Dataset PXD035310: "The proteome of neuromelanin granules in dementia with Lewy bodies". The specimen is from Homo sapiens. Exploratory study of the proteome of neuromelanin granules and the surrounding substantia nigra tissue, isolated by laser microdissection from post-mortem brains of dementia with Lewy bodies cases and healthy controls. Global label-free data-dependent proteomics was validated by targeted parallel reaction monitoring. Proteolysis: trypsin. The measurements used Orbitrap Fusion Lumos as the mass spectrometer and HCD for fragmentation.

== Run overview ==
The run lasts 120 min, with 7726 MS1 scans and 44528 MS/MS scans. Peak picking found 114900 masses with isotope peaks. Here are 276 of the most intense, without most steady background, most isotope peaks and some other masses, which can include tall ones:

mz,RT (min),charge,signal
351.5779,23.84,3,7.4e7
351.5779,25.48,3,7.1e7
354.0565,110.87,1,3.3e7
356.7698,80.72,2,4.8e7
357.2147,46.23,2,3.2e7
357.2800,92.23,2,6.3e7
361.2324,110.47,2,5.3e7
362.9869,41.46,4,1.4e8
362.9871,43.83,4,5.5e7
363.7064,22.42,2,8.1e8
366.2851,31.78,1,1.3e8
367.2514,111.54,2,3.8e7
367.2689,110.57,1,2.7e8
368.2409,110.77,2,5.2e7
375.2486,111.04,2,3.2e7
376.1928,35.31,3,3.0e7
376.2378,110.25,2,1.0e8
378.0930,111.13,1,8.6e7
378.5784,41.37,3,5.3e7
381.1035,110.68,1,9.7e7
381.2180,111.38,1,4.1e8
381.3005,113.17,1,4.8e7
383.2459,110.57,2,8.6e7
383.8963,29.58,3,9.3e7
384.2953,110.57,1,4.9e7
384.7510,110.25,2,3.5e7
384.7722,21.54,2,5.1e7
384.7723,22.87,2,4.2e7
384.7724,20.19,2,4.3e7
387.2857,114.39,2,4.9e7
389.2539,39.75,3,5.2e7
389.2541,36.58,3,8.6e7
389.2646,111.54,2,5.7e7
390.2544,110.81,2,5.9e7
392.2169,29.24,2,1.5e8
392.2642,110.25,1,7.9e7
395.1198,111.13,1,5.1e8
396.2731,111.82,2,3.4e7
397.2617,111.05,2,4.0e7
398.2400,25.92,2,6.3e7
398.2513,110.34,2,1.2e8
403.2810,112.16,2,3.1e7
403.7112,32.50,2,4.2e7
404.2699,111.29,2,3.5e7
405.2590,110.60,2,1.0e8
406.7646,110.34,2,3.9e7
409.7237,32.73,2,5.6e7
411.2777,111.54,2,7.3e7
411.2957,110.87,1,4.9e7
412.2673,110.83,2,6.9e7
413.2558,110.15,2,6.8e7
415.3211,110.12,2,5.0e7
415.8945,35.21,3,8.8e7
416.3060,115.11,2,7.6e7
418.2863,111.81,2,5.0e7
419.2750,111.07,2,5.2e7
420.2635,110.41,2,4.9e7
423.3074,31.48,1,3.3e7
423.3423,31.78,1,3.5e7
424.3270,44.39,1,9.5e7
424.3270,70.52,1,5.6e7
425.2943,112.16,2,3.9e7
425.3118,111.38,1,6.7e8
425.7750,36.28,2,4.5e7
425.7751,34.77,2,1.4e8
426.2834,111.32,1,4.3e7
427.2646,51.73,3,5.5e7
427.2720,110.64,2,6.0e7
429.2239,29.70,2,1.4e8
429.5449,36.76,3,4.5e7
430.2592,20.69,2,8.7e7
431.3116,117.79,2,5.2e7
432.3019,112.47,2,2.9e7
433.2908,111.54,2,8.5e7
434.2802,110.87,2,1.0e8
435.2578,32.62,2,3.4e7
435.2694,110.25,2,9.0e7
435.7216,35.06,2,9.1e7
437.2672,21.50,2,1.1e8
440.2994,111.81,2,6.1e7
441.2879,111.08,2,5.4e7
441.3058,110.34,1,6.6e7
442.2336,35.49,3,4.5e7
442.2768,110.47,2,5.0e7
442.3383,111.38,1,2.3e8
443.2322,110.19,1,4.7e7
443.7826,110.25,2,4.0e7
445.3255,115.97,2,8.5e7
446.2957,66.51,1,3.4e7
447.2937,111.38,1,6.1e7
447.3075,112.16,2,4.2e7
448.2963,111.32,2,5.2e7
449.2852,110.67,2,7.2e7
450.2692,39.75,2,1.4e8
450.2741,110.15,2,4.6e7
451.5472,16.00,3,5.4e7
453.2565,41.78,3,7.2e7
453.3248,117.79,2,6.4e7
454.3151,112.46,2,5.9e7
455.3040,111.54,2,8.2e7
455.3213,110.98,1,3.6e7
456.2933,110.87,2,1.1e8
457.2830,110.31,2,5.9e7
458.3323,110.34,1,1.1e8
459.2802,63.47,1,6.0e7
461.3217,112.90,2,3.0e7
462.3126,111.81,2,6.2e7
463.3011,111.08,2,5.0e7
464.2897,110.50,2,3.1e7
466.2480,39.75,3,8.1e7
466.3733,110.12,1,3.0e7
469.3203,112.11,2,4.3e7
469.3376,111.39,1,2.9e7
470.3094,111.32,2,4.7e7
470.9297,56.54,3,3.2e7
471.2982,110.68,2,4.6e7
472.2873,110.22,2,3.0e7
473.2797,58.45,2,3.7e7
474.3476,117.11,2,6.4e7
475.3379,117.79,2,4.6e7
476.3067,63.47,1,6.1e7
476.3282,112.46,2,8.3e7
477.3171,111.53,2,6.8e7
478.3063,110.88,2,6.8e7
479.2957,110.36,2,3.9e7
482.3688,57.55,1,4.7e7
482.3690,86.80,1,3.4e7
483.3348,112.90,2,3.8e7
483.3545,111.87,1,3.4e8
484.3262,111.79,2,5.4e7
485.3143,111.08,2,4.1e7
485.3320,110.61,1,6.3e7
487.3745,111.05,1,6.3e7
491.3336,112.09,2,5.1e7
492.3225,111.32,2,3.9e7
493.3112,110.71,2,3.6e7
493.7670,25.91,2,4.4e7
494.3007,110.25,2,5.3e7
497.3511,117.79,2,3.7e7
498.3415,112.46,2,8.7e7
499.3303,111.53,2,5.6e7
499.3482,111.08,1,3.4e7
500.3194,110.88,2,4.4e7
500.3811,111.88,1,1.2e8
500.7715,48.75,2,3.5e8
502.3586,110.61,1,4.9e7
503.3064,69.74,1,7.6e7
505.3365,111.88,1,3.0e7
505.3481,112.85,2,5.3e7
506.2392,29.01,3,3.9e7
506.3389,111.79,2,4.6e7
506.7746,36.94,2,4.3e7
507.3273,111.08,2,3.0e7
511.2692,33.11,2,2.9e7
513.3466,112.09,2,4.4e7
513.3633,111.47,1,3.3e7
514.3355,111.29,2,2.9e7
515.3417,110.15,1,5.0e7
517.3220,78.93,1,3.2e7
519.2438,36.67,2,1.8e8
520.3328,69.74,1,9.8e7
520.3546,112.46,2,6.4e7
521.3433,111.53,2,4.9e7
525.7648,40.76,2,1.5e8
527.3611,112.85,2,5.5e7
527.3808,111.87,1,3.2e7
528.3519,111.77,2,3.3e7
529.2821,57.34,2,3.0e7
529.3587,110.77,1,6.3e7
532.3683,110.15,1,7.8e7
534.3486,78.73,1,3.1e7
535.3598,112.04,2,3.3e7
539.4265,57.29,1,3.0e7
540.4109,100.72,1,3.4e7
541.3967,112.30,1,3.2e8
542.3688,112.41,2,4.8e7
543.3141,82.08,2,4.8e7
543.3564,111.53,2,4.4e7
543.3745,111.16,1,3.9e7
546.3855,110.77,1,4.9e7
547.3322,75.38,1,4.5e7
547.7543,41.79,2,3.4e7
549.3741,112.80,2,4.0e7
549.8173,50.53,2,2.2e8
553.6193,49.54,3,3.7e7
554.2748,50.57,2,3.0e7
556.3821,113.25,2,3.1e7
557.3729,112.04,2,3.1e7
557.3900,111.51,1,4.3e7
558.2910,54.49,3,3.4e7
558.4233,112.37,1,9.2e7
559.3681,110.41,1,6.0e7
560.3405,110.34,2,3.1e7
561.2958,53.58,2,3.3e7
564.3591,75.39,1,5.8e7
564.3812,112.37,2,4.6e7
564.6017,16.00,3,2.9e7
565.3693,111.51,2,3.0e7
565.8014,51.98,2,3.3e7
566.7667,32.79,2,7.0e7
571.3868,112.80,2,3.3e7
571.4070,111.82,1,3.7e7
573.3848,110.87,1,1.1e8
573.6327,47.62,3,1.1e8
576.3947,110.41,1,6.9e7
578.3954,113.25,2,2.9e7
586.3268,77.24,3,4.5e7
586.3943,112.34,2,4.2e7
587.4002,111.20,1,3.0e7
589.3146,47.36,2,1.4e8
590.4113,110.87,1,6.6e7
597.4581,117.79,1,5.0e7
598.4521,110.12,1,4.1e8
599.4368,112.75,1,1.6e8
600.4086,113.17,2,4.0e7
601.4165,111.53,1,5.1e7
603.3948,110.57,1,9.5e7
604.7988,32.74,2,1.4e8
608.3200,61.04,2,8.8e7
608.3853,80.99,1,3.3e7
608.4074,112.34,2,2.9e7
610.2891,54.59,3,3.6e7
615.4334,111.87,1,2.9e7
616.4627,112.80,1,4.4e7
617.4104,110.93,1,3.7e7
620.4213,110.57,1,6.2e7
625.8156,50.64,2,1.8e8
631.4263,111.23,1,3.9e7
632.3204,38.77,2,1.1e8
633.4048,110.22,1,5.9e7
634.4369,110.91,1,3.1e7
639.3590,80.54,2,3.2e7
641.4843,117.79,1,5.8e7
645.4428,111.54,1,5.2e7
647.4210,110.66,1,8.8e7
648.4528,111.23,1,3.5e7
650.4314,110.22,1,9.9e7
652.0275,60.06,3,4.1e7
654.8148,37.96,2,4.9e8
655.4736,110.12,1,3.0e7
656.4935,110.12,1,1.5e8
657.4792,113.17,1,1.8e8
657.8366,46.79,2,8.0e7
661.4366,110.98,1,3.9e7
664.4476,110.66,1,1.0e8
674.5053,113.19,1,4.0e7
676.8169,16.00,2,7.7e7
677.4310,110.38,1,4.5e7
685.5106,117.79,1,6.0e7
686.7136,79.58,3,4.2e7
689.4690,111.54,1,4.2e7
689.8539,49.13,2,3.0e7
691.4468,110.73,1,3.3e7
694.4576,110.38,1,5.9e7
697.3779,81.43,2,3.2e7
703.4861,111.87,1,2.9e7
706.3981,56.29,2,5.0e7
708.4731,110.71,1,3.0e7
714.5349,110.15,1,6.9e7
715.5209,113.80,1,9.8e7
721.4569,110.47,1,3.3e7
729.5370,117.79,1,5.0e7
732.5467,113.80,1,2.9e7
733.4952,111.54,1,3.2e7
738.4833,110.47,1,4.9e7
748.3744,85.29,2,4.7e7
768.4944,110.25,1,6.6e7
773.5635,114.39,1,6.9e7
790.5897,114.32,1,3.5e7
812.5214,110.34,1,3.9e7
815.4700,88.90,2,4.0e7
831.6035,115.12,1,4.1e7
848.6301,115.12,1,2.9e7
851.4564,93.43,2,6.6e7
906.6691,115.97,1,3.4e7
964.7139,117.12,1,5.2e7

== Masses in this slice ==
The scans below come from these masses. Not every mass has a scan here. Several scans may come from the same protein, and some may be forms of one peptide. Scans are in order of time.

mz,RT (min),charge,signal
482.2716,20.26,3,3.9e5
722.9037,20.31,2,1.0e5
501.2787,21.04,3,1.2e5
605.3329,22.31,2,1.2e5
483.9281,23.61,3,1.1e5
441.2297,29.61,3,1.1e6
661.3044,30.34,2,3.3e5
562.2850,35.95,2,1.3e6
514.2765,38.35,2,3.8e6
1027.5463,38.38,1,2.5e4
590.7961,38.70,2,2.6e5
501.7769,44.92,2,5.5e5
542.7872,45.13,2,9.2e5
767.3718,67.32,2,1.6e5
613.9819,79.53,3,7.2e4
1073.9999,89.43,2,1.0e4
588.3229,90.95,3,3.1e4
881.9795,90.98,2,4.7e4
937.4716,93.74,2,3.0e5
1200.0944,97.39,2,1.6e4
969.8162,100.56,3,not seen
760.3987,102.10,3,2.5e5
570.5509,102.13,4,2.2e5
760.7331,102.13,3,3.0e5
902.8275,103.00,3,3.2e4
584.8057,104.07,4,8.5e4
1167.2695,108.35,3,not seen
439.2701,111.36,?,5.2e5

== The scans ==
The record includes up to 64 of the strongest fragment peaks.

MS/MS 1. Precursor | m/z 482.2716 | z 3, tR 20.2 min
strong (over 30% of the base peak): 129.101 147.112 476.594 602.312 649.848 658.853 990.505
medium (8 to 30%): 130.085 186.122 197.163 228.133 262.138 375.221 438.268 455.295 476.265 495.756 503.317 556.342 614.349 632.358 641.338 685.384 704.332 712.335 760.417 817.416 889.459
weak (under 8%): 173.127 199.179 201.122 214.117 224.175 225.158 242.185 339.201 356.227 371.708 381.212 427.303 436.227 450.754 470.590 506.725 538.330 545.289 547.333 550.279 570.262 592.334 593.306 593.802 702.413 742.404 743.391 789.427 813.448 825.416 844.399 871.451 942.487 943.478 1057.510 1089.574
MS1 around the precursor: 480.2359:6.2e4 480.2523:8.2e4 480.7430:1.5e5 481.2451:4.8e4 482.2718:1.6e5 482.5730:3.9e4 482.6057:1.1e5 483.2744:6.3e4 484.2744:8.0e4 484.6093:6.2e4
Leading candidate: KLNVTEQEKIDK 0.99
Source protein: Alpha-enolase (ENO1, P06733)
Annotated peaks:
| m/z | ion |
|---|---|
| 147.11 | y_1 |
| 262.14 | y_2 |
| 375.22 | y_3 |
| 503.32 | y_4 |
| 632.36 | y_5 |
| 760.42 | y_6 |
| 889.46 | y_7 |
| 990.51 | y_8 |
| 495.76 | y_8 2+ |
| 1089.57 | y_9 |
| 545.29 | y_9 2+ |
| 602.31 | y_10 2+ |
| 658.85 | y_11 2+ |
| 242.19 | b_2 |
| 356.23 | b_3 |
| 455.30 | b_4 |
| 556.34 | b_5 |
| 685.38 | b_6 |
| 813.45 | b_7 |
| 942.49 | b_8 |
| 592.33 | b_10 2+ |
| 649.85 | b_11 2+ |
| 129.10 | y_1-H2O |
| 130.09 | y_1-NH3 |
| 614.35 | y_5-H2O |
| 742.40 | y_6-H2O |
| 743.39 | y_6-NH3 |
| 371.71 | y_6-H2O 2+ |
| 871.45 | y_7-H2O |
| 436.23 | y_7-H2O 2+ |
| 593.31 | y_10-H2O 2+ |
| 593.80 | y_10-NH3 2+ |
| 224.18 | b_2-H2O |
| 225.16 | b_2-NH3 |
| 339.20 | b_3-NH3 |
| 438.27 | b_4-NH3 |
| 538.33 | b_5-H2O |
| 641.34 | b_11-NH3 2+ |
| 427.30 | a_4 |
| 476.27 | parent-H2O 3+ |
| 476.59 | parent-NH3 3+ |
| 173.13 | internal VT-CO |
| 186.12 | internal NV-CO |
| 201.12 | internal VT |
| 214.12 | internal NV |
| 228.13 | internal LN |

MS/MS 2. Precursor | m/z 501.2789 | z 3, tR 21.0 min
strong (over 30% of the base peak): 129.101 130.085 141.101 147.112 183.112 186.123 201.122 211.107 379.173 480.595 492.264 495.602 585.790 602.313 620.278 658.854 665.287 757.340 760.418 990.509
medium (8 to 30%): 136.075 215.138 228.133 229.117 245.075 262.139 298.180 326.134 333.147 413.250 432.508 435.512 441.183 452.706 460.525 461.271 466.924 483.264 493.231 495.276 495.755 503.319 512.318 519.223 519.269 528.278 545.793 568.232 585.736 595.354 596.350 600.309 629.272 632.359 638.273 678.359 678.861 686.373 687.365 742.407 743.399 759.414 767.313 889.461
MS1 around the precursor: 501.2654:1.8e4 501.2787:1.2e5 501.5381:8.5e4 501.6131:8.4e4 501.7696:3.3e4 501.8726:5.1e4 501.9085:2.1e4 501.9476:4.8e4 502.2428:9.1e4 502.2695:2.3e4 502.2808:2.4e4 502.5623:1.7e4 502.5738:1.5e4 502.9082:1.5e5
Relative to scan 1, the neutral mass is about 57.02 Da heavier. The peaks in common include scan 1's y_4, y_5, y_6, y_7, y_8, y_8 2+, y_10 2+ and y_11 2+. Moved by the same mass, divided by the ion's charge: scan 1's b_3 to 413.25, b_4 to 512.32, b_6 to 742.41, b_11 2+ to 678.36.
Leading candidate: [+57.0215]-KLNVTEQEKIDK 0.80 / K[+57.0215]LNVTEQEKIDK 0.10
Source protein: Alpha-enolase (ENO1, P06733)
Annotated peaks under the best match:
| m/z | ion |
|---|---|
| 147.11 | y_1 |
| 262.14 | y_2 |
| 503.32 | y_4 |
| 632.36 | y_5 |
| 760.42 | y_6 |
| 889.46 | y_7 |
| 990.51 | y_8 |
| 495.76 | y_8 2+ |
| 602.31 | y_10 2+ |
| 658.85 | y_11 2+ |
| 186.12 | b_1 |
| 413.25 | b_3 |
| 512.32 | b_4 |
| 742.41 | b_6 |
| 678.36 | b_11 2+ |
| 129.10 | y_1-H2O |
| 130.09 | y_1-NH3 |
| 141.10 | b_2-H2O 2+ |
| 595.35 | b_5-H2O |
| 298.18 | b_5-H2O 2+ |
| 495.28 | parent-H2O 3+ |
| 495.60 | parent-NH3 3+ |

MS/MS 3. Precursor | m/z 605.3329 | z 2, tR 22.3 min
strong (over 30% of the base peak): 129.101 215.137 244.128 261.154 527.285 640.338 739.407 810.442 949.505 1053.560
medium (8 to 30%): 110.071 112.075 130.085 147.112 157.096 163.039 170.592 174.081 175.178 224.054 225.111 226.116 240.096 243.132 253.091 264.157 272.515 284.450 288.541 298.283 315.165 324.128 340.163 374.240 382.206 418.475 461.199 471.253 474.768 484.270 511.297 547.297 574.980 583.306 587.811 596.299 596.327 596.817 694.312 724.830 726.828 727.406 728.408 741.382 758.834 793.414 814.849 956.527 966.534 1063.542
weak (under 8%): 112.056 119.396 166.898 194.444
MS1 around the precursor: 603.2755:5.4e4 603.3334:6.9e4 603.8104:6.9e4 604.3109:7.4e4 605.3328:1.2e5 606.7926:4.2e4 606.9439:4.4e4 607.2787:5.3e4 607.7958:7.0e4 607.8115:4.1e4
Leading candidate: GVSK[+27.9949]AVEHINK 0.90
Source protein: Alpha-enolase (ENO1, P06733)
Annotated peaks:
| m/z | ion |
|---|---|
| 147.11 | y_1 |
| 261.15 | y_2 |
| 374.24 | y_3 |
| 511.30 | y_4 |
| 640.34 | y_5 |
| 739.41 | y_6 |
| 810.44 | y_7 |
| 966.53 | y_8 |
| 1053.56 | y_9 |
| 527.29 | y_9 2+ |
| 157.10 | b_2 |
| 244.13 | b_3 |
| 471.25 | b_5 |
| 949.51 | b_9 |
| 1063.54 | b_10 |
| 130.09 | y_1-NH3 |
| 793.41 | y_7-NH3 |
| 474.77 | y_8-H2O 2+ |
| 226.12 | b_3-H2O |
| 382.21 | b_4-H2O |
| 129.10 | a_2 |
| 596.33 | parent-H2O 2+ |
| 596.82 | parent-NH3 2+ |
| 315.17 | internal SK[+27.9949]A |
| 110.07 | immonium H |

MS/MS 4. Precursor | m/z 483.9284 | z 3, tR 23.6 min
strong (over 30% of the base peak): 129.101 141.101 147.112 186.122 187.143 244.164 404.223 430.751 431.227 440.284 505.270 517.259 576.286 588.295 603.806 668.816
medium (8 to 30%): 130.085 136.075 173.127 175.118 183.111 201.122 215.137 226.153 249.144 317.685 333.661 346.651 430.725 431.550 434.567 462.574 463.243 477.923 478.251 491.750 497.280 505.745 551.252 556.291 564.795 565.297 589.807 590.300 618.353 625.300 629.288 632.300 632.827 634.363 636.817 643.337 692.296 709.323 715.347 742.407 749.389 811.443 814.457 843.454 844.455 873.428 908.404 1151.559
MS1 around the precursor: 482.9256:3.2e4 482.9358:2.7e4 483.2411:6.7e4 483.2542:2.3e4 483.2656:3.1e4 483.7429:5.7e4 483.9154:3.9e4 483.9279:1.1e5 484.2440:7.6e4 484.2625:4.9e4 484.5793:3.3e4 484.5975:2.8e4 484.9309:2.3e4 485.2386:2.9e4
Leading candidate: [+57.0215]-KISSDLDGHPVPK 0.70 / K[+57.0215]ISSDLDGHPVPK 0.20
Source protein: Transketolase (TKT, P29401)
Annotated peaks under the best match:
| m/z | ion |
|---|---|
| 147.11 | y_1 |
| 244.16 | y_2 |
| 440.28 | y_4 |
| 634.36 | y_6 |
| 317.69 | y_6 2+ |
| 749.39 | y_7 |
| 1151.56 | y_11 |
| 576.29 | y_11 2+ |
| 632.83 | y_12 2+ |
| 186.12 | b_1 |
| 588.30 | b_5 |
| 873.43 | b_8 |
| 505.75 | b_9 2+ |
| 603.81 | b_11 2+ |
| 129.10 | y_1-H2O |
| 130.09 | y_1-NH3 |
| 226.15 | y_2-H2O |
| 844.46 | y_8-H2O |
| 141.10 | b_2-H2O 2+ |
| 477.92 | parent-H2O 3+ |
| 478.25 | parent-NH3 3+ |

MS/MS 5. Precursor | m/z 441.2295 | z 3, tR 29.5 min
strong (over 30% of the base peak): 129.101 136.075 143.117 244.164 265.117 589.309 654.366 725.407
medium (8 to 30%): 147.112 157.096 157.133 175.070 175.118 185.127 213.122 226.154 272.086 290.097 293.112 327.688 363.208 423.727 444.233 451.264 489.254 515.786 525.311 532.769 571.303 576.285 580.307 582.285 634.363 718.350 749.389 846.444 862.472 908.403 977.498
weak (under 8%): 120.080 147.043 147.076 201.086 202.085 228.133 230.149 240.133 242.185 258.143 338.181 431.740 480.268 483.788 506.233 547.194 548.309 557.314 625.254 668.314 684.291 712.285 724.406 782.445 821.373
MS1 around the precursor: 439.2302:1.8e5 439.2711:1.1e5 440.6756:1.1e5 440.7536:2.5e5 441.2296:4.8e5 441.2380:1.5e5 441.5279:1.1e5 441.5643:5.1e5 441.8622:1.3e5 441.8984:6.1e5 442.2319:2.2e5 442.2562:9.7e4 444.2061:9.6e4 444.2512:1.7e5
Leading candidate: [+57.0215]-ISSDLDGHPVPK 0.85
Source protein: Transketolase (TKT, P29401)
Annotated peaks:
| m/z | ion |
|---|---|
| 147.11 | y_1 |
| 244.16 | y_2 |
| 634.36 | y_6 |
| 749.39 | y_7 |
| 862.47 | y_8 |
| 431.74 | y_8 2+ |
| 977.50 | y_9 |
| 489.25 | y_9 2+ |
| 532.77 | y_10 2+ |
| 576.29 | y_11 2+ |
| 258.14 | b_2 |
| 129.10 | y_1-H2O |
| 226.15 | y_2-H2O |
| 240.13 | b_2-H2O |
| 143.12 | a_1 |
| 230.15 | a_2 |
| 272.09 | internal SSD-H2O |
| 290.10 | internal SSD |

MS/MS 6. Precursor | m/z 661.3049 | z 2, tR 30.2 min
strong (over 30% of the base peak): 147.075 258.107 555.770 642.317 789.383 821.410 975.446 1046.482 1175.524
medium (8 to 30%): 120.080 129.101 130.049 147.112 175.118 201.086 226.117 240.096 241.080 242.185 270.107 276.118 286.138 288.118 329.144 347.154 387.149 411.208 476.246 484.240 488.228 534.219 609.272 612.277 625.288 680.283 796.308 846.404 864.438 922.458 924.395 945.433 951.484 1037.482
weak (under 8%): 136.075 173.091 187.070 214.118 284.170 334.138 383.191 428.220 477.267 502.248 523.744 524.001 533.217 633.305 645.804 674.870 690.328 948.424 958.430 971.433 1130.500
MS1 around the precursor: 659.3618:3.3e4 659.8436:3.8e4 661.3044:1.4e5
Leading candidate: unidentified

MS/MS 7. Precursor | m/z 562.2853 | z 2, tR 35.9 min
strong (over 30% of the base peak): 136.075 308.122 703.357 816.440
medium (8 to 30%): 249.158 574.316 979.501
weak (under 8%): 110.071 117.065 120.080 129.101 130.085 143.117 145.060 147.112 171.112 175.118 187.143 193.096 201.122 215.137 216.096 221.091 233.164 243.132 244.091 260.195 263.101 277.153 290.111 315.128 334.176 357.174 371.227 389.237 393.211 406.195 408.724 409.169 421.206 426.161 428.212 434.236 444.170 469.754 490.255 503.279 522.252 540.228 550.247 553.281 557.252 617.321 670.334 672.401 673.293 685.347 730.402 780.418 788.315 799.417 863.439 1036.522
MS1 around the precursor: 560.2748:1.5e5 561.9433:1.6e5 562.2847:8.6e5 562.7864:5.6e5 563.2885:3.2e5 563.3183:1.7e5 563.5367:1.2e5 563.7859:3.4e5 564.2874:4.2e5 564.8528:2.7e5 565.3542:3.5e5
Leading candidate: SGYIEANELK 0.99
Source protein: Calretinin (CALB2, P22676)
Annotated peaks:
| m/z | ion |
|---|---|
| 147.11 | y_1 |
| 260.20 | y_2 |
| 389.24 | y_3 |
| 503.28 | y_4 |
| 574.32 | y_5 |
| 703.36 | y_6 |
| 816.44 | y_7 |
| 408.72 | y_7 2+ |
| 979.50 | y_8 |
| 490.26 | y_8 2+ |
| 1036.52 | y_9 |
| 145.06 | b_2 |
| 308.12 | b_3 |
| 421.21 | b_4 |
| 550.25 | b_5 |
| 129.10 | y_1-H2O |
| 130.09 | y_1-NH3 |
| 371.23 | y_3-H2O |
| 685.35 | y_6-H2O |
| 799.42 | y_7-NH3 |
| 290.11 | b_3-H2O |
| 117.07 | a_2 |
| 393.21 | a_4 |
| 522.25 | a_5 |
| 553.28 | parent-H2O 2+ |
| 193.10 | internal GY-CO |
| 215.14 | internal IE-CO |
| 216.10 | internal NE-CO |
| 221.09 | internal GY |
| 243.13 | internal IE |
| 244.09 | internal NE |
| 249.16 | internal YI-CO |
| 277.15 | internal YI |
| 315.13 | internal EAN |
| 334.18 | internal GYI |
| 357.17 | internal NEL |
| 406.20 | internal YIE |
| 428.21 | internal IEAN |
| 444.17 | internal EANE |
| 136.08 | immonium Y |

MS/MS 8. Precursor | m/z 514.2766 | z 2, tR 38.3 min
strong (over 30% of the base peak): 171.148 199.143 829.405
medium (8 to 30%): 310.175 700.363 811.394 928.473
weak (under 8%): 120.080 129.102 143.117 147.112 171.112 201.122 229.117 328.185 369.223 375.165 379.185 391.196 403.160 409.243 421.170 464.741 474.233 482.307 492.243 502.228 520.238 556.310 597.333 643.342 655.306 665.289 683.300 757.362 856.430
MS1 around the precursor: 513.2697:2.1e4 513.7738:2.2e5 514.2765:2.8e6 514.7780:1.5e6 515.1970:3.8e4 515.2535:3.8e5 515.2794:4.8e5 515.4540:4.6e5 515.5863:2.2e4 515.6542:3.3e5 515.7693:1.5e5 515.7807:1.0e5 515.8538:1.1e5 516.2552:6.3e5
Leading candidate: VVEGSFVYK 0.99
Source protein: Rab GDP dissociation inhibitor alpha (GDI1, P31150)
Annotated peaks:
| m/z | ion |
|---|---|
| 147.11 | y_1 |
| 310.18 | y_2 |
| 409.24 | y_3 |
| 556.31 | y_4 |
| 643.34 | y_5 |
| 700.36 | y_6 |
| 829.41 | y_7 |
| 928.47 | y_8 |
| 464.74 | y_8 2+ |
| 199.14 | b_2 |
| 328.19 | b_3 |
| 129.10 | y_1-H2O |
| 811.39 | y_7-H2O |
| 171.15 | a_2 |
| 201.12 | internal VE-CO |
| 229.12 | internal VE |
| 391.20 | internal GSFV |
| 421.17 | internal EGSF |
| 120.08 | immonium F |

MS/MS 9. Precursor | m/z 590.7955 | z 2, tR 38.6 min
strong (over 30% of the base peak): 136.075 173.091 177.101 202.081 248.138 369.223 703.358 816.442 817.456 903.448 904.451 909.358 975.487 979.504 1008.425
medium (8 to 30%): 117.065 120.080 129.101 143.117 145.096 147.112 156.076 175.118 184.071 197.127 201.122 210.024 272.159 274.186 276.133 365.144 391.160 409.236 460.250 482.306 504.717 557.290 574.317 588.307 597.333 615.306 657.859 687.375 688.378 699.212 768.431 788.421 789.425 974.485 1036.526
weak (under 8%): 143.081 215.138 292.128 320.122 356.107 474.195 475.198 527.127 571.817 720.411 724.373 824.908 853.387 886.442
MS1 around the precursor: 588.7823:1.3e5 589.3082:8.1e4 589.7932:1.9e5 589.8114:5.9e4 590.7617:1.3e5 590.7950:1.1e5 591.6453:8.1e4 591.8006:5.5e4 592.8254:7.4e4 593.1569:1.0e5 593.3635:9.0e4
Against scan 7, the neutral mass is about 57.02 Da heavier. The peaks in common include scan 7's y_1, y_5, y_6, y_7, y_8 and y_9. Shifted by that mass: scan 7's b_2 to 202.08, b_3 to 365.14.
Leading candidate: [+57.0215]-SGYIEANELK 0.75
Source protein: Calretinin (CALB2, P22676), if the peptide is right
Annotated peaks:
| m/z | ion |
|---|---|
| 147.11 | y_1 |
| 574.32 | y_5 |
| 703.36 | y_6 |
| 816.44 | y_7 |
| 979.50 | y_8 |
| 1036.53 | y_9 |
| 202.08 | b_2 |
| 365.14 | b_3 |
| 129.10 | y_1-H2O |
| 557.29 | y_5-NH3 |
| 184.07 | b_2-H2O |
| 117.07 | a_1 |
| 136.08 | immonium Y |

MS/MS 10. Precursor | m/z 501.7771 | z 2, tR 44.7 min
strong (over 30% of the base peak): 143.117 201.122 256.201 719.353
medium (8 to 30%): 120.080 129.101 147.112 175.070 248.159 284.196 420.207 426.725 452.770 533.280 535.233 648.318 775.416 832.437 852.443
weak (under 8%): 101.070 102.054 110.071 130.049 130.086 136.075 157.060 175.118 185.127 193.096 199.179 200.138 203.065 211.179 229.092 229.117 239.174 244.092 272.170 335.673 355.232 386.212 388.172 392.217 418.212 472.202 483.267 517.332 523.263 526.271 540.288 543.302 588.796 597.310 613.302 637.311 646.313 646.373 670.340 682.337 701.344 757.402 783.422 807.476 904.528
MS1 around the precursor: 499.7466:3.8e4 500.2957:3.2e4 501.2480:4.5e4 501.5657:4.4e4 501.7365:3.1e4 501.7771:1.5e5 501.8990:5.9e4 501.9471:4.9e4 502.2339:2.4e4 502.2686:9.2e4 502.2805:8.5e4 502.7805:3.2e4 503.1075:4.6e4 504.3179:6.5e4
Leading candidate: [+57.0215]-IIALDGDTK 0.80
Source protein: Transketolase (TKT, P29401), if the peptide is right
Annotated peaks:
| m/z | ion |
|---|---|
| 147.11 | y_1 |
| 248.16 | y_2 |
| 420.21 | y_4 |
| 535.23 | y_5 |
| 648.32 | y_6 |
| 719.35 | y_7 |
| 832.44 | y_8 |
| 284.20 | b_2 |
| 355.23 | b_3 |
| 129.10 | y_1-H2O |
| 130.09 | y_1-NH3 |
| 701.34 | y_7-H2O |
| 143.12 | a_1 |
| 256.20 | a_2 |
| 185.13 | internal IA |
| 201.12 | internal LD-CO |
| 229.12 | internal LD |

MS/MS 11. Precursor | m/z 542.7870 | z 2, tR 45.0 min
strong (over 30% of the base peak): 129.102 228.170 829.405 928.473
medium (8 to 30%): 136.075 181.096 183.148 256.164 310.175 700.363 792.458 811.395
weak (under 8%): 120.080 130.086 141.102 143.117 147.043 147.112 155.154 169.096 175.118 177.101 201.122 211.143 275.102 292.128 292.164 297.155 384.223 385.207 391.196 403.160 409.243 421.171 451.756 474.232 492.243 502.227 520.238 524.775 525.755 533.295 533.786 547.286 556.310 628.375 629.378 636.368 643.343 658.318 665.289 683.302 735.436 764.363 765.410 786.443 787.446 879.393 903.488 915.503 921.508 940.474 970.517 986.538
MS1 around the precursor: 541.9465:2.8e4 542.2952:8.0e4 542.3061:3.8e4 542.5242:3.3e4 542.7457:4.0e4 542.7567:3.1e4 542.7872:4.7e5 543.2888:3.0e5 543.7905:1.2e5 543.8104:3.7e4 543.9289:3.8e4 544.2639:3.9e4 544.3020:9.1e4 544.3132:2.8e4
Against scan 8, this peptide measures about 57.02 Da heavier. The peaks in common include that scan's y_1, y_2, y_3, y_4, y_5, y_6, y_7 and y_8. Moved by the same mass: scan 8's b_2 to 256.16, b_3 to 385.21.
Leading candidate: [+57.0215]-VVEGSFVYK 0.85
Source protein: Rab GDP dissociation inhibitor alpha (GDI1, P31150)
Annotated peaks:
| m/z | ion |
|---|---|
| 147.11 | y_1 |
| 310.18 | y_2 |
| 409.24 | y_3 |
| 556.31 | y_4 |
| 643.34 | y_5 |
| 700.36 | y_6 |
| 829.41 | y_7 |
| 928.47 | y_8 |
| 256.16 | b_2 |
| 385.21 | b_3 |
| 130.09 | y_1-NH3 |
| 292.16 | y_2-H2O |
| 811.40 | y_7-H2O |
| 658.32 | b_6-H2O |
| 129.10 | a_1 |
| 228.17 | a_2 |
| 292.13 | internal GSF |
| 391.20 | internal GSFV |
| 421.17 | internal EGSF |
| 120.08 | immonium F |
| 136.08 | immonium Y |

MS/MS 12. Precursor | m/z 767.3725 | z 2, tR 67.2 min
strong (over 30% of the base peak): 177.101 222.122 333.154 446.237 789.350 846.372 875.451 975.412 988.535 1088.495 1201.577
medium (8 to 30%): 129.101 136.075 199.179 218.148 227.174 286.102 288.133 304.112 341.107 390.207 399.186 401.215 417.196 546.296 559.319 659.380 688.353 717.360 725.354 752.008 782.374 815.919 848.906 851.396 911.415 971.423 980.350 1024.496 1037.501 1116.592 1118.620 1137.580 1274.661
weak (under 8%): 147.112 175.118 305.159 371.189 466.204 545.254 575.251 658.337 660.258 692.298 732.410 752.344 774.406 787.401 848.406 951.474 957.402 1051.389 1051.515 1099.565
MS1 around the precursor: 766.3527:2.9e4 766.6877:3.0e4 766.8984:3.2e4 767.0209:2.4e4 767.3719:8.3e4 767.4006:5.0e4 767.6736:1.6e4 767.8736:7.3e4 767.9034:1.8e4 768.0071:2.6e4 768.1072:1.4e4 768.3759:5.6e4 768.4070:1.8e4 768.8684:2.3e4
Leading candidate: [+57.0215]-FQLLEGPPESM[+15.9949]GR 0.70
Source protein: Rab GDP dissociation inhibitor alpha (GDI1, P31150), if the peptide is right
Annotated peaks:
| m/z | ion |
|---|---|
| 175.12 | y_1 |
| 466.20 | y_4 |
| 692.30 | y_6 |
| 789.35 | y_7 |
| 846.37 | y_8 |
| 975.41 | y_9 |
| 1088.50 | y_10 |
| 1201.58 | y_11 |
| 333.15 | b_2 |
| 446.24 | b_3 |
| 559.32 | b_4 |
| 725.35 | y_7-CH4SO |
| 782.37 | y_8-CH4SO |
| 911.42 | y_9-CH4SO |
| 957.40 | y_9-H2O |
| 1024.50 | y_10-CH4SO |
| 1137.58 | y_11-CH4SO |
| 177.10 | a_1 |
| 305.16 | a_2 |
| 199.18 | internal LL-CO |
| 227.17 | internal LL |

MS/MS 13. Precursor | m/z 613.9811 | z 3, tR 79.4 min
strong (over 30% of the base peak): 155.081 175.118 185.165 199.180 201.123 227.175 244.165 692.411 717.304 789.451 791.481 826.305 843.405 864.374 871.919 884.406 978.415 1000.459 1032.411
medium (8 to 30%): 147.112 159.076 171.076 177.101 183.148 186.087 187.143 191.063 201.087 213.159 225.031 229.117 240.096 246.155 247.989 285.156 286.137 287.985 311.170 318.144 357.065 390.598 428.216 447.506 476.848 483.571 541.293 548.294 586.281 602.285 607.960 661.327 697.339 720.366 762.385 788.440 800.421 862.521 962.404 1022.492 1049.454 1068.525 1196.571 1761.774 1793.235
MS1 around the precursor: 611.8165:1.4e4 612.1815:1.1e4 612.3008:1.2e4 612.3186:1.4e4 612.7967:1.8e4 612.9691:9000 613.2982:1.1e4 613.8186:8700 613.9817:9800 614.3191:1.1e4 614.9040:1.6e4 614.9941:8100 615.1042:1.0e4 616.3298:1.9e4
Leading candidate: [+57.0215]-KFLVFVANFDENDPK 0.40 / K[+57.0215]FLVFVANFDENDPK 0.20
Source protein: Rab GDP dissociation inhibitor alpha (GDI1, P31150), if the peptide is right
Annotated peaks under the best match:
| m/z | ion |
|---|---|
| 147.11 | y_1 |
| 244.17 | y_2 |
| 717.30 | y_6 |
| 864.37 | y_7 |
| 978.42 | y_8 |
| 1049.45 | y_9 |
| 692.41 | b_5 |
| 791.48 | b_6 |
| 862.52 | b_7 |
| 285.16 | internal VAN |

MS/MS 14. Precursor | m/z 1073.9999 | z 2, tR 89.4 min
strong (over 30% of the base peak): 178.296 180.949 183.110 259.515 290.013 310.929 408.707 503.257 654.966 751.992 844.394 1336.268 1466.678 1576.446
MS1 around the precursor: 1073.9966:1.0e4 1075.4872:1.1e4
Leading candidate: SLEGFFIYEEEGSGVPGSSR 0.60
Source protein: Raftlin-2 (RFTN2, Q52LD8), if the peptide is right
Annotated peaks:
| m/z | ion |
|---|---|
| 503.26 | y_5 |
| 1466.68 | y_14 |
| 183.11 | b_2-H2O |

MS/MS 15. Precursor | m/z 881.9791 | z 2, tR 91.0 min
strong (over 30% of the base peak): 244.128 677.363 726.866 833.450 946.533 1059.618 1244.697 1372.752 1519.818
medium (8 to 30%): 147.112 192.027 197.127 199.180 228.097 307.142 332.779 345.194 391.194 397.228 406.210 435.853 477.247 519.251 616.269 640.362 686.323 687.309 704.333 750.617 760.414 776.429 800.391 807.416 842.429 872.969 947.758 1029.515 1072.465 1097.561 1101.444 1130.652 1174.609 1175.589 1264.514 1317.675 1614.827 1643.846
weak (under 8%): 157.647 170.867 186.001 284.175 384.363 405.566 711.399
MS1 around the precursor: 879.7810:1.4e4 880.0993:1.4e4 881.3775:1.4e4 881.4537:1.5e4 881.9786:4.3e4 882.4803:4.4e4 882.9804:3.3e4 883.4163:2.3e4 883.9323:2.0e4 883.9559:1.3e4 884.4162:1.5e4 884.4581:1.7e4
Leading candidate: SK[+27.9949]FGANAILGVSLAVC[+57.0215]K 0.90
Source protein: Alpha-enolase (ENO1, P06733) (or a close relative)
Annotated peaks:
| m/z | ion |
|---|---|
| 147.11 | y_1 |
| 307.14 | y_2 |
| 406.21 | y_3 |
| 477.25 | y_4 |
| 677.36 | y_6 |
| 776.43 | y_7 |
| 833.45 | y_8 |
| 946.53 | y_9 |
| 1059.62 | y_10 |
| 1130.65 | y_11 |
| 1244.70 | y_12 |
| 1372.75 | y_14 |
| 1519.82 | y_15 |
| 760.41 | y_15 2+ |
| 244.13 | b_2 |
| 391.19 | b_3 |
| 519.25 | b_5 |
| 704.33 | b_7 |
| 616.27 | b_6-NH3 |
| 686.32 | b_7-H2O |
| 687.31 | b_7-NH3 |
| 800.39 | b_8-NH3 |
| 872.97 | parent-H2O 2+ |

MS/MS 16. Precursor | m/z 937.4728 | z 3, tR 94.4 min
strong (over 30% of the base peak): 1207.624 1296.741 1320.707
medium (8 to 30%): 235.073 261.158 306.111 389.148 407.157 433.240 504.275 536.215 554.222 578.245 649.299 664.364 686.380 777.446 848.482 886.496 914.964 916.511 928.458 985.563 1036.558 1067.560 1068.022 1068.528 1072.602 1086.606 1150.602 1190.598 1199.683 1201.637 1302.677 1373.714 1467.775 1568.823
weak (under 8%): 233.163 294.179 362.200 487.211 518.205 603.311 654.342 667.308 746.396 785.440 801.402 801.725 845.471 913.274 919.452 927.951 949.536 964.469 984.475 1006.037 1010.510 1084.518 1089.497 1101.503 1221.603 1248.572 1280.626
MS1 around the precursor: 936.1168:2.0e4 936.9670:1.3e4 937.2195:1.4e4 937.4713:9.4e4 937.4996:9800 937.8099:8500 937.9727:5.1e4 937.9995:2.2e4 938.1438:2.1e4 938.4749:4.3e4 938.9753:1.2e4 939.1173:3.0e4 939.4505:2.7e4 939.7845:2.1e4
Leading candidate: SVPTSTVFYPSDGVATEK[+27.9949]AVELAANTK 0.40
Source protein: Transketolase (TKT, P29401), if the peptide is right
Annotated peaks:
| m/z | ion |
|---|---|
| 362.20 | y_3 |
| 433.24 | y_4 |
| 504.28 | y_5 |
| 746.40 | y_7 |
| 845.47 | y_8 |
| 916.51 | y_9 |
| 1072.60 | y_10 |
| 1201.64 | y_11 |
| 1302.68 | y_12 |
| 1373.71 | y_13 |
| 914.96 | y_18 2+ |
| 654.34 | b_7-H2O |
| 801.40 | b_8-H2O |
| 964.47 | b_9-H2O |

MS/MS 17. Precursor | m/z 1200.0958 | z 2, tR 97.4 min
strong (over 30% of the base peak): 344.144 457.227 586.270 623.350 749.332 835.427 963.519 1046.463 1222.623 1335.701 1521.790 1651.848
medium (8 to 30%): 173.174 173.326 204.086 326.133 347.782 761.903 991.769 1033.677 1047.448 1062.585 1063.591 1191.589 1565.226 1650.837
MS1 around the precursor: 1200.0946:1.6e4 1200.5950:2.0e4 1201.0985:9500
Leading candidate: [+42.0106]-ATELEYESVLC[+57.0215]VKPDVSVYR 0.99
Source protein: Adaptin ear-binding coat-associated protein 1 (NECAP1, Q8NC96)
Annotated peaks:
| m/z | ion |
|---|---|
| 623.35 | y_5 |
| 835.43 | y_7 |
| 963.52 | y_8 |
| 1062.59 | y_9 |
| 1222.62 | y_10 |
| 1335.70 | y_11 |
| 1521.79 | y_13 |
| 1650.84 | y_14 |
| 344.14 | b_3 |
| 457.23 | b_4 |
| 586.27 | b_5 |
| 749.33 | b_6 |
| 326.13 | b_3-H2O |
| 1046.46 | b_9-H2O |
| 1063.59 | y_9 isotope |
| 1651.85 | y_14 isotope |

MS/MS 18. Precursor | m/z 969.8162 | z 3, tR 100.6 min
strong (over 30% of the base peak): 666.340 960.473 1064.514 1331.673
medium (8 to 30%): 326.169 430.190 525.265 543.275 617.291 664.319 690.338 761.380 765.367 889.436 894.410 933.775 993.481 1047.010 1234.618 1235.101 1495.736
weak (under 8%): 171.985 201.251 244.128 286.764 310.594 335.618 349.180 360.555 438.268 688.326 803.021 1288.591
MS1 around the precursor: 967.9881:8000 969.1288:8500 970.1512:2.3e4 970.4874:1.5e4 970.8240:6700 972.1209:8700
Leading candidate: [+57.0215]-VSGELFAQAPVEQYPGIAVETVTDSSR 0.70
Source protein: Adaptin ear-binding coat-associated protein 1 (NECAP1, Q8NC96), if the peptide is right
Annotated peaks:
| m/z | ion |
|---|---|
| 349.18 | y_3 |
| 664.32 | y_6 |
| 765.37 | y_7 |
| 894.41 | y_8 |
| 993.48 | y_9 |
| 1064.51 | y_10 |
| 1234.62 | y_12 |
| 1331.67 | y_13 |
| 666.34 | y_13 2+ |
| 244.13 | b_2 |
| 430.19 | b_4 |
| 543.28 | b_5 |
| 690.34 | b_6 |
| 761.38 | b_7 |
| 889.44 | b_8 |
| 960.47 | b_9 |
| 525.27 | b_5-H2O |
| 326.17 | internal PVE |
| 438.27 | internal PGIAV |
| 617.29 | internal PVEQY |

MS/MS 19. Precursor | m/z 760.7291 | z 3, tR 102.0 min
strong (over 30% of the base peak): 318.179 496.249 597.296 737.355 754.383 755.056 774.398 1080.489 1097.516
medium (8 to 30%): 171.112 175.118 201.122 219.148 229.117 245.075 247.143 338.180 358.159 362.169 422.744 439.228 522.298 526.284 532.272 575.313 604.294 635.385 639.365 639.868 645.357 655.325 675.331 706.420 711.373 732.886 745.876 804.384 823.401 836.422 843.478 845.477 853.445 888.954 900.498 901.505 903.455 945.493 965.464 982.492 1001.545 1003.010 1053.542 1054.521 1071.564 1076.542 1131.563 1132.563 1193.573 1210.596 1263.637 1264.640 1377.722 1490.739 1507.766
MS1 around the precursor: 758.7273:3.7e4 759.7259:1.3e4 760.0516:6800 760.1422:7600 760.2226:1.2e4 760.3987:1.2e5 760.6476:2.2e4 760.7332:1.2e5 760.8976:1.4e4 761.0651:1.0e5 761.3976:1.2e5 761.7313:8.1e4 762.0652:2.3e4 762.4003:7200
Leading candidate: unassigned

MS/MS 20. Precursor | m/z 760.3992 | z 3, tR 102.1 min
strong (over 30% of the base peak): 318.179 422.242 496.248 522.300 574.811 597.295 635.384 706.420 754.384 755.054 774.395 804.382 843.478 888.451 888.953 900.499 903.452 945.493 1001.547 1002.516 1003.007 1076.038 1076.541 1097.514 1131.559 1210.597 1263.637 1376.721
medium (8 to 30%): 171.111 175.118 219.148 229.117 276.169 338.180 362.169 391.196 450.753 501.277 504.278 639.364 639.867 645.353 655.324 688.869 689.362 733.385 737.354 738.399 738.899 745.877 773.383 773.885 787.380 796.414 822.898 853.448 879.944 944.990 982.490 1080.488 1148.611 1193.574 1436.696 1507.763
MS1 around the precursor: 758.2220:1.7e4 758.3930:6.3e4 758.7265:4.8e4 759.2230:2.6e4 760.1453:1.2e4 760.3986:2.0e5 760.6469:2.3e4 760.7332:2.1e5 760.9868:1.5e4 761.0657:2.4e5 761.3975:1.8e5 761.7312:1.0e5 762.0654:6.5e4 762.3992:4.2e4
Leading candidate: KFDLGQDVIDFTGHALALYR 0.99
Source protein: Rab GDP dissociation inhibitor alpha (GDI1, P31150) (or a close relative)
Annotated peaks:
| m/z | ion |
|---|---|
| 175.12 | y_1 |
| 338.18 | y_2 |
| 522.30 | y_4 |
| 635.38 | y_5 |
| 706.42 | y_6 |
| 843.48 | y_7 |
| 422.24 | y_7 2+ |
| 900.50 | y_8 |
| 450.75 | y_8 2+ |
| 1001.55 | y_9 |
| 501.28 | y_9 2+ |
| 1148.61 | y_10 |
| 574.81 | y_10 2+ |
| 1263.64 | y_11 |
| 1376.72 | y_12 |
| 688.87 | y_12 2+ |
| 738.40 | y_13 2+ |
| 888.45 | y_16 2+ |
| 944.99 | y_17 2+ |
| 1076.04 | y_19 2+ |
| 276.17 | b_2 |
| 391.20 | b_3 |
| 504.28 | b_4 |
| 689.36 | b_6 |
| 804.38 | b_7 |
| 903.45 | b_8 |
| 1131.56 | b_10 |
| 1436.70 | b_13 |
| 787.38 | b_14 2+ |
| 822.90 | b_15 2+ |
| 879.94 | y_16-NH3 2+ |
| 754.38 | parent-H2O 3+ |
| 171.11 | internal LG |
| 229.12 | internal DL |
| 738.90 | y_13 2+ isotope |
| 888.95 | y_16 2+ isotope |
| 945.49 | y_17 2+ isotope |

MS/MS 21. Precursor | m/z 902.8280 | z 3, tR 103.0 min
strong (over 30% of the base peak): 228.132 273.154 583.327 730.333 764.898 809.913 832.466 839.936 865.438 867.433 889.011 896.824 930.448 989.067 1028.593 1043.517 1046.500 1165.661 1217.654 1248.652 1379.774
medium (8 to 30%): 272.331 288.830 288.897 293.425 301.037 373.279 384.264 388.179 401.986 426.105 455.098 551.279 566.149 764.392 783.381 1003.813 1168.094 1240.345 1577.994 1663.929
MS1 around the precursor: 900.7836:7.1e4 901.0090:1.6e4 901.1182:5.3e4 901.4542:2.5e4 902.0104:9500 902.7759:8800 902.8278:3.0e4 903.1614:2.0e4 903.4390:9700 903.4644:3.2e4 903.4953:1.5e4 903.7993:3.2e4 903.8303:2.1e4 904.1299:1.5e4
Leading candidate: SK[+57.0215]DDQVTVIGAGVTLHEALAAAELLK 0.20 / [+57.0215]-SKDDQVTVIGAGVTLHEALAAAELLK 0.15
Source protein: Transketolase (TKT, P29401), if the peptide is right
Annotated peaks under the best match:
| m/z | ion |
|---|---|
| 373.28 | y_3 |
| 1028.59 | y_10 |
| 1165.66 | y_11 |
| 583.33 | y_11 2+ |
| 1379.77 | y_13 |
| 1663.93 | y_17 |
| 832.47 | y_17 2+ |
| 889.01 | y_18 2+ |
| 989.07 | y_20 2+ |
| 1217.65 | y_24 2+ |
| 273.15 | b_2 |
| 388.18 | b_3 |
| 730.33 | b_6 |
| 930.45 | b_8 |
| 839.94 | b_16 2+ |
| 896.82 | parent-H2O 3+ |
| 228.13 | internal QV |

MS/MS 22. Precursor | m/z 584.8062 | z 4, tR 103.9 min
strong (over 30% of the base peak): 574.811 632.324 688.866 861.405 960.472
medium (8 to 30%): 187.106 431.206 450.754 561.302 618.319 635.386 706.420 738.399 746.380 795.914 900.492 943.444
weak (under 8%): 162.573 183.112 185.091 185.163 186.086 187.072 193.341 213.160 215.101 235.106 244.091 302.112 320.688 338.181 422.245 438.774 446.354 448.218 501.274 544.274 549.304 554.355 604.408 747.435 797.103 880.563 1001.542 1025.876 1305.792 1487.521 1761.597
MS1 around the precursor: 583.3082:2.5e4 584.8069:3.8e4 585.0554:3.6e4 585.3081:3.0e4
Leading candidate: [+57.0215]-KFDLGQDVIDFTGHALALYR 0.45 / K[+57.0215]FDLGQDVIDFTGHALALYR 0.15 / KFD[+57.0215]LGQDVIDFTGHALALYR 0.10
Source protein: Rab GDP dissociation inhibitor alpha (GDI1, P31150) (or a close relative), if the peptide is right
Annotated peaks under the best match:
| m/z | ion |
|---|---|
| 338.18 | y_2 |
| 635.39 | y_5 |
| 706.42 | y_6 |
| 422.25 | y_7 2+ |
| 900.49 | y_8 |
| 450.75 | y_8 2+ |
| 1001.54 | y_9 |
| 501.27 | y_9 2+ |
| 574.81 | y_10 2+ |
| 632.32 | y_11 2+ |
| 688.87 | y_12 2+ |
| 738.40 | y_13 2+ |
| 795.91 | y_14 2+ |
| 448.22 | b_3 |
| 561.30 | b_4 |
| 618.32 | b_5 |
| 746.38 | b_6 |
| 861.41 | b_7 |
| 431.21 | b_7 2+ |
| 960.47 | b_8 |
| 943.44 | b_8-NH3 |
| 185.16 | internal VI-CO |
| 186.09 | internal GQ |
| 187.11 | internal DV-CO |
| 213.16 | internal VI |
| 215.10 | internal DV |
| 244.09 | internal QD |

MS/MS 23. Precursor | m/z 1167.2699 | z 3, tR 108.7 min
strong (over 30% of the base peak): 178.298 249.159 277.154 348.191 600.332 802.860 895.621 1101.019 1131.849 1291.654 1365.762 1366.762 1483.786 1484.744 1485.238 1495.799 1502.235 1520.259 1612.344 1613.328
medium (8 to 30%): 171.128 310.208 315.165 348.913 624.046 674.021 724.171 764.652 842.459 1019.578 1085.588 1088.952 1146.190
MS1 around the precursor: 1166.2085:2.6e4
Leading candidate: YIAIASTTVE[+57.0215]TTDPEKEVEPALELLEPIDQK 0.05 / YIAIASTTVETTDPEK[+57.0215]EVEPALELLEPIDQK 0.05 / YIAIASTTVETTD[+57.0215]PEKEVEPALELLEPIDQK 0.05 / YIAIASTTVETTDPEKEVE[+57.0215]PALELLEPIDQK 0.05
Source protein: Rab GDP dissociation inhibitor alpha (GDI1, P31150), if the peptide is right
Annotated peaks under the best match:
| m/z | ion |
|---|---|
| 600.33 | y_5 |
| 842.46 | y_7 |
| 1365.76 | y_12 |
| 1484.74 | y_26 2+ |
| 1520.26 | y_27 2+ |
| 277.15 | b_2 |
| 348.19 | b_3 |
| 1613.33 | b_29 2+ |
| 249.16 | a_2 |
| 1366.76 | y_12 isotope |
| 1485.24 | y_26 2+ isotope |

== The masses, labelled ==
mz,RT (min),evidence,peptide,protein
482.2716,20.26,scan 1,KLNVTEQEKIDK,ENO1
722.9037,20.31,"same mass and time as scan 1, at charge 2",KLNVTEQEKIDK,ENO1
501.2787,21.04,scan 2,[+57.0215]-KLNVTEQEKIDK (site uncertain),ENO1
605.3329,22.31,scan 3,GVSK[+27.9949]AVEHINK,ENO1
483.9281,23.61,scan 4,[+57.0215]-KISSDLDGHPVPK (site uncertain),TKT
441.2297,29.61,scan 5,[+57.0215]-ISSDLDGHPVPK,TKT
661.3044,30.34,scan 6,not assigned,-
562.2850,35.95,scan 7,SGYIEANELK,CALB2
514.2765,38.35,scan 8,VVEGSFVYK,GDI1
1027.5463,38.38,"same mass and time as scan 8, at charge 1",VVEGSFVYK,GDI1
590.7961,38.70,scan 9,[+57.0215]-SGYIEANELK (uncertain),"CALB2, if the peptide is right"
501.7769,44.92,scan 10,[+57.0215]-IIALDGDTK (uncertain),"TKT, if the peptide is right"
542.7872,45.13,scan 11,[+57.0215]-VVEGSFVYK,GDI1
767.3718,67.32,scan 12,[+57.0215]-FQLLEGPPESM[+15.9949]GR (uncertain),"GDI1, if the peptide is right"
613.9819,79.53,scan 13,[+57.0215]-KFLVFVANFDENDPK (only a guess),"GDI1, if the peptide is right"
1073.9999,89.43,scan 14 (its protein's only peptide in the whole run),SLEGFFIYEEEGSGVPGSSR (uncertain),"RFTN2, if the peptide is right (rests on one peptide)"
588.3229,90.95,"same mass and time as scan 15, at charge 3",SK[+27.9949]FGANAILGVSLAVC[+57.0215]K,ENO1 (or a close relative)
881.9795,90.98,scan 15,SK[+27.9949]FGANAILGVSLAVC[+57.0215]K,ENO1 (or a close relative)
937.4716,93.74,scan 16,SVPTSTVFYPSDGVATEK[+27.9949]AVELAANTK (only a guess),"TKT, if the peptide is right"
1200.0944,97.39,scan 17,[+42.0106]-ATELEYESVLC[+57.0215]VKPDVSVYR,NECAP1
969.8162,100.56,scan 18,[+57.0215]-VSGELFAQAPVEQYPGIAVETVTDSSR (uncertain),"NECAP1, if the peptide is right"
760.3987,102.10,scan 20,KFDLGQDVIDFTGHALALYR,GDI1 (or a close relative)
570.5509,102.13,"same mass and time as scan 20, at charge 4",KFDLGQDVIDFTGHALALYR,GDI1 (or a close relative)
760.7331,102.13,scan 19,not assigned,-
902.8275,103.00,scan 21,SK[+57.0215]DDQVTVIGAGVTLHEALAAAELLK (only a guess),"TKT, if the peptide is right"
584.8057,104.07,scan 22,[+57.0215]-KFDLGQDVIDFTGHALALYR (only a guess),"GDI1 (or a close relative), if the peptide is right"
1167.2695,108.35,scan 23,YIAIASTTVE[+57.0215]TTDPEKEVEPALELLEPIDQK (only a guess),"GDI1, if the peptide is right"
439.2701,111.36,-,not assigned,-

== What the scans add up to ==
- Scans 1, 2, 3 and 15: 3 peptides of Alpha-enolase (ENO1, P06733). These scans cover residues 61-71, 81-92 and 104-120 of its 434 residues. 1 of the peptides could also come from a close relative.
- Scans 4 and 5: 2 peptides of Transketolase (TKT, P29401). These scans cover residues 102-114 of its 623 residues. Scans 10, 16 and 21 may belong here too.
- Scans 8, 11 and 20: 2 peptides of Rab GDP dissociation inhibitor alpha (GDI1, P31150). These scans cover residues 104-112 and 174-193 of its 447 residues. 1 of the peptides could also come from a close relative. Scans 12, 13, 22 and 23 may belong here too.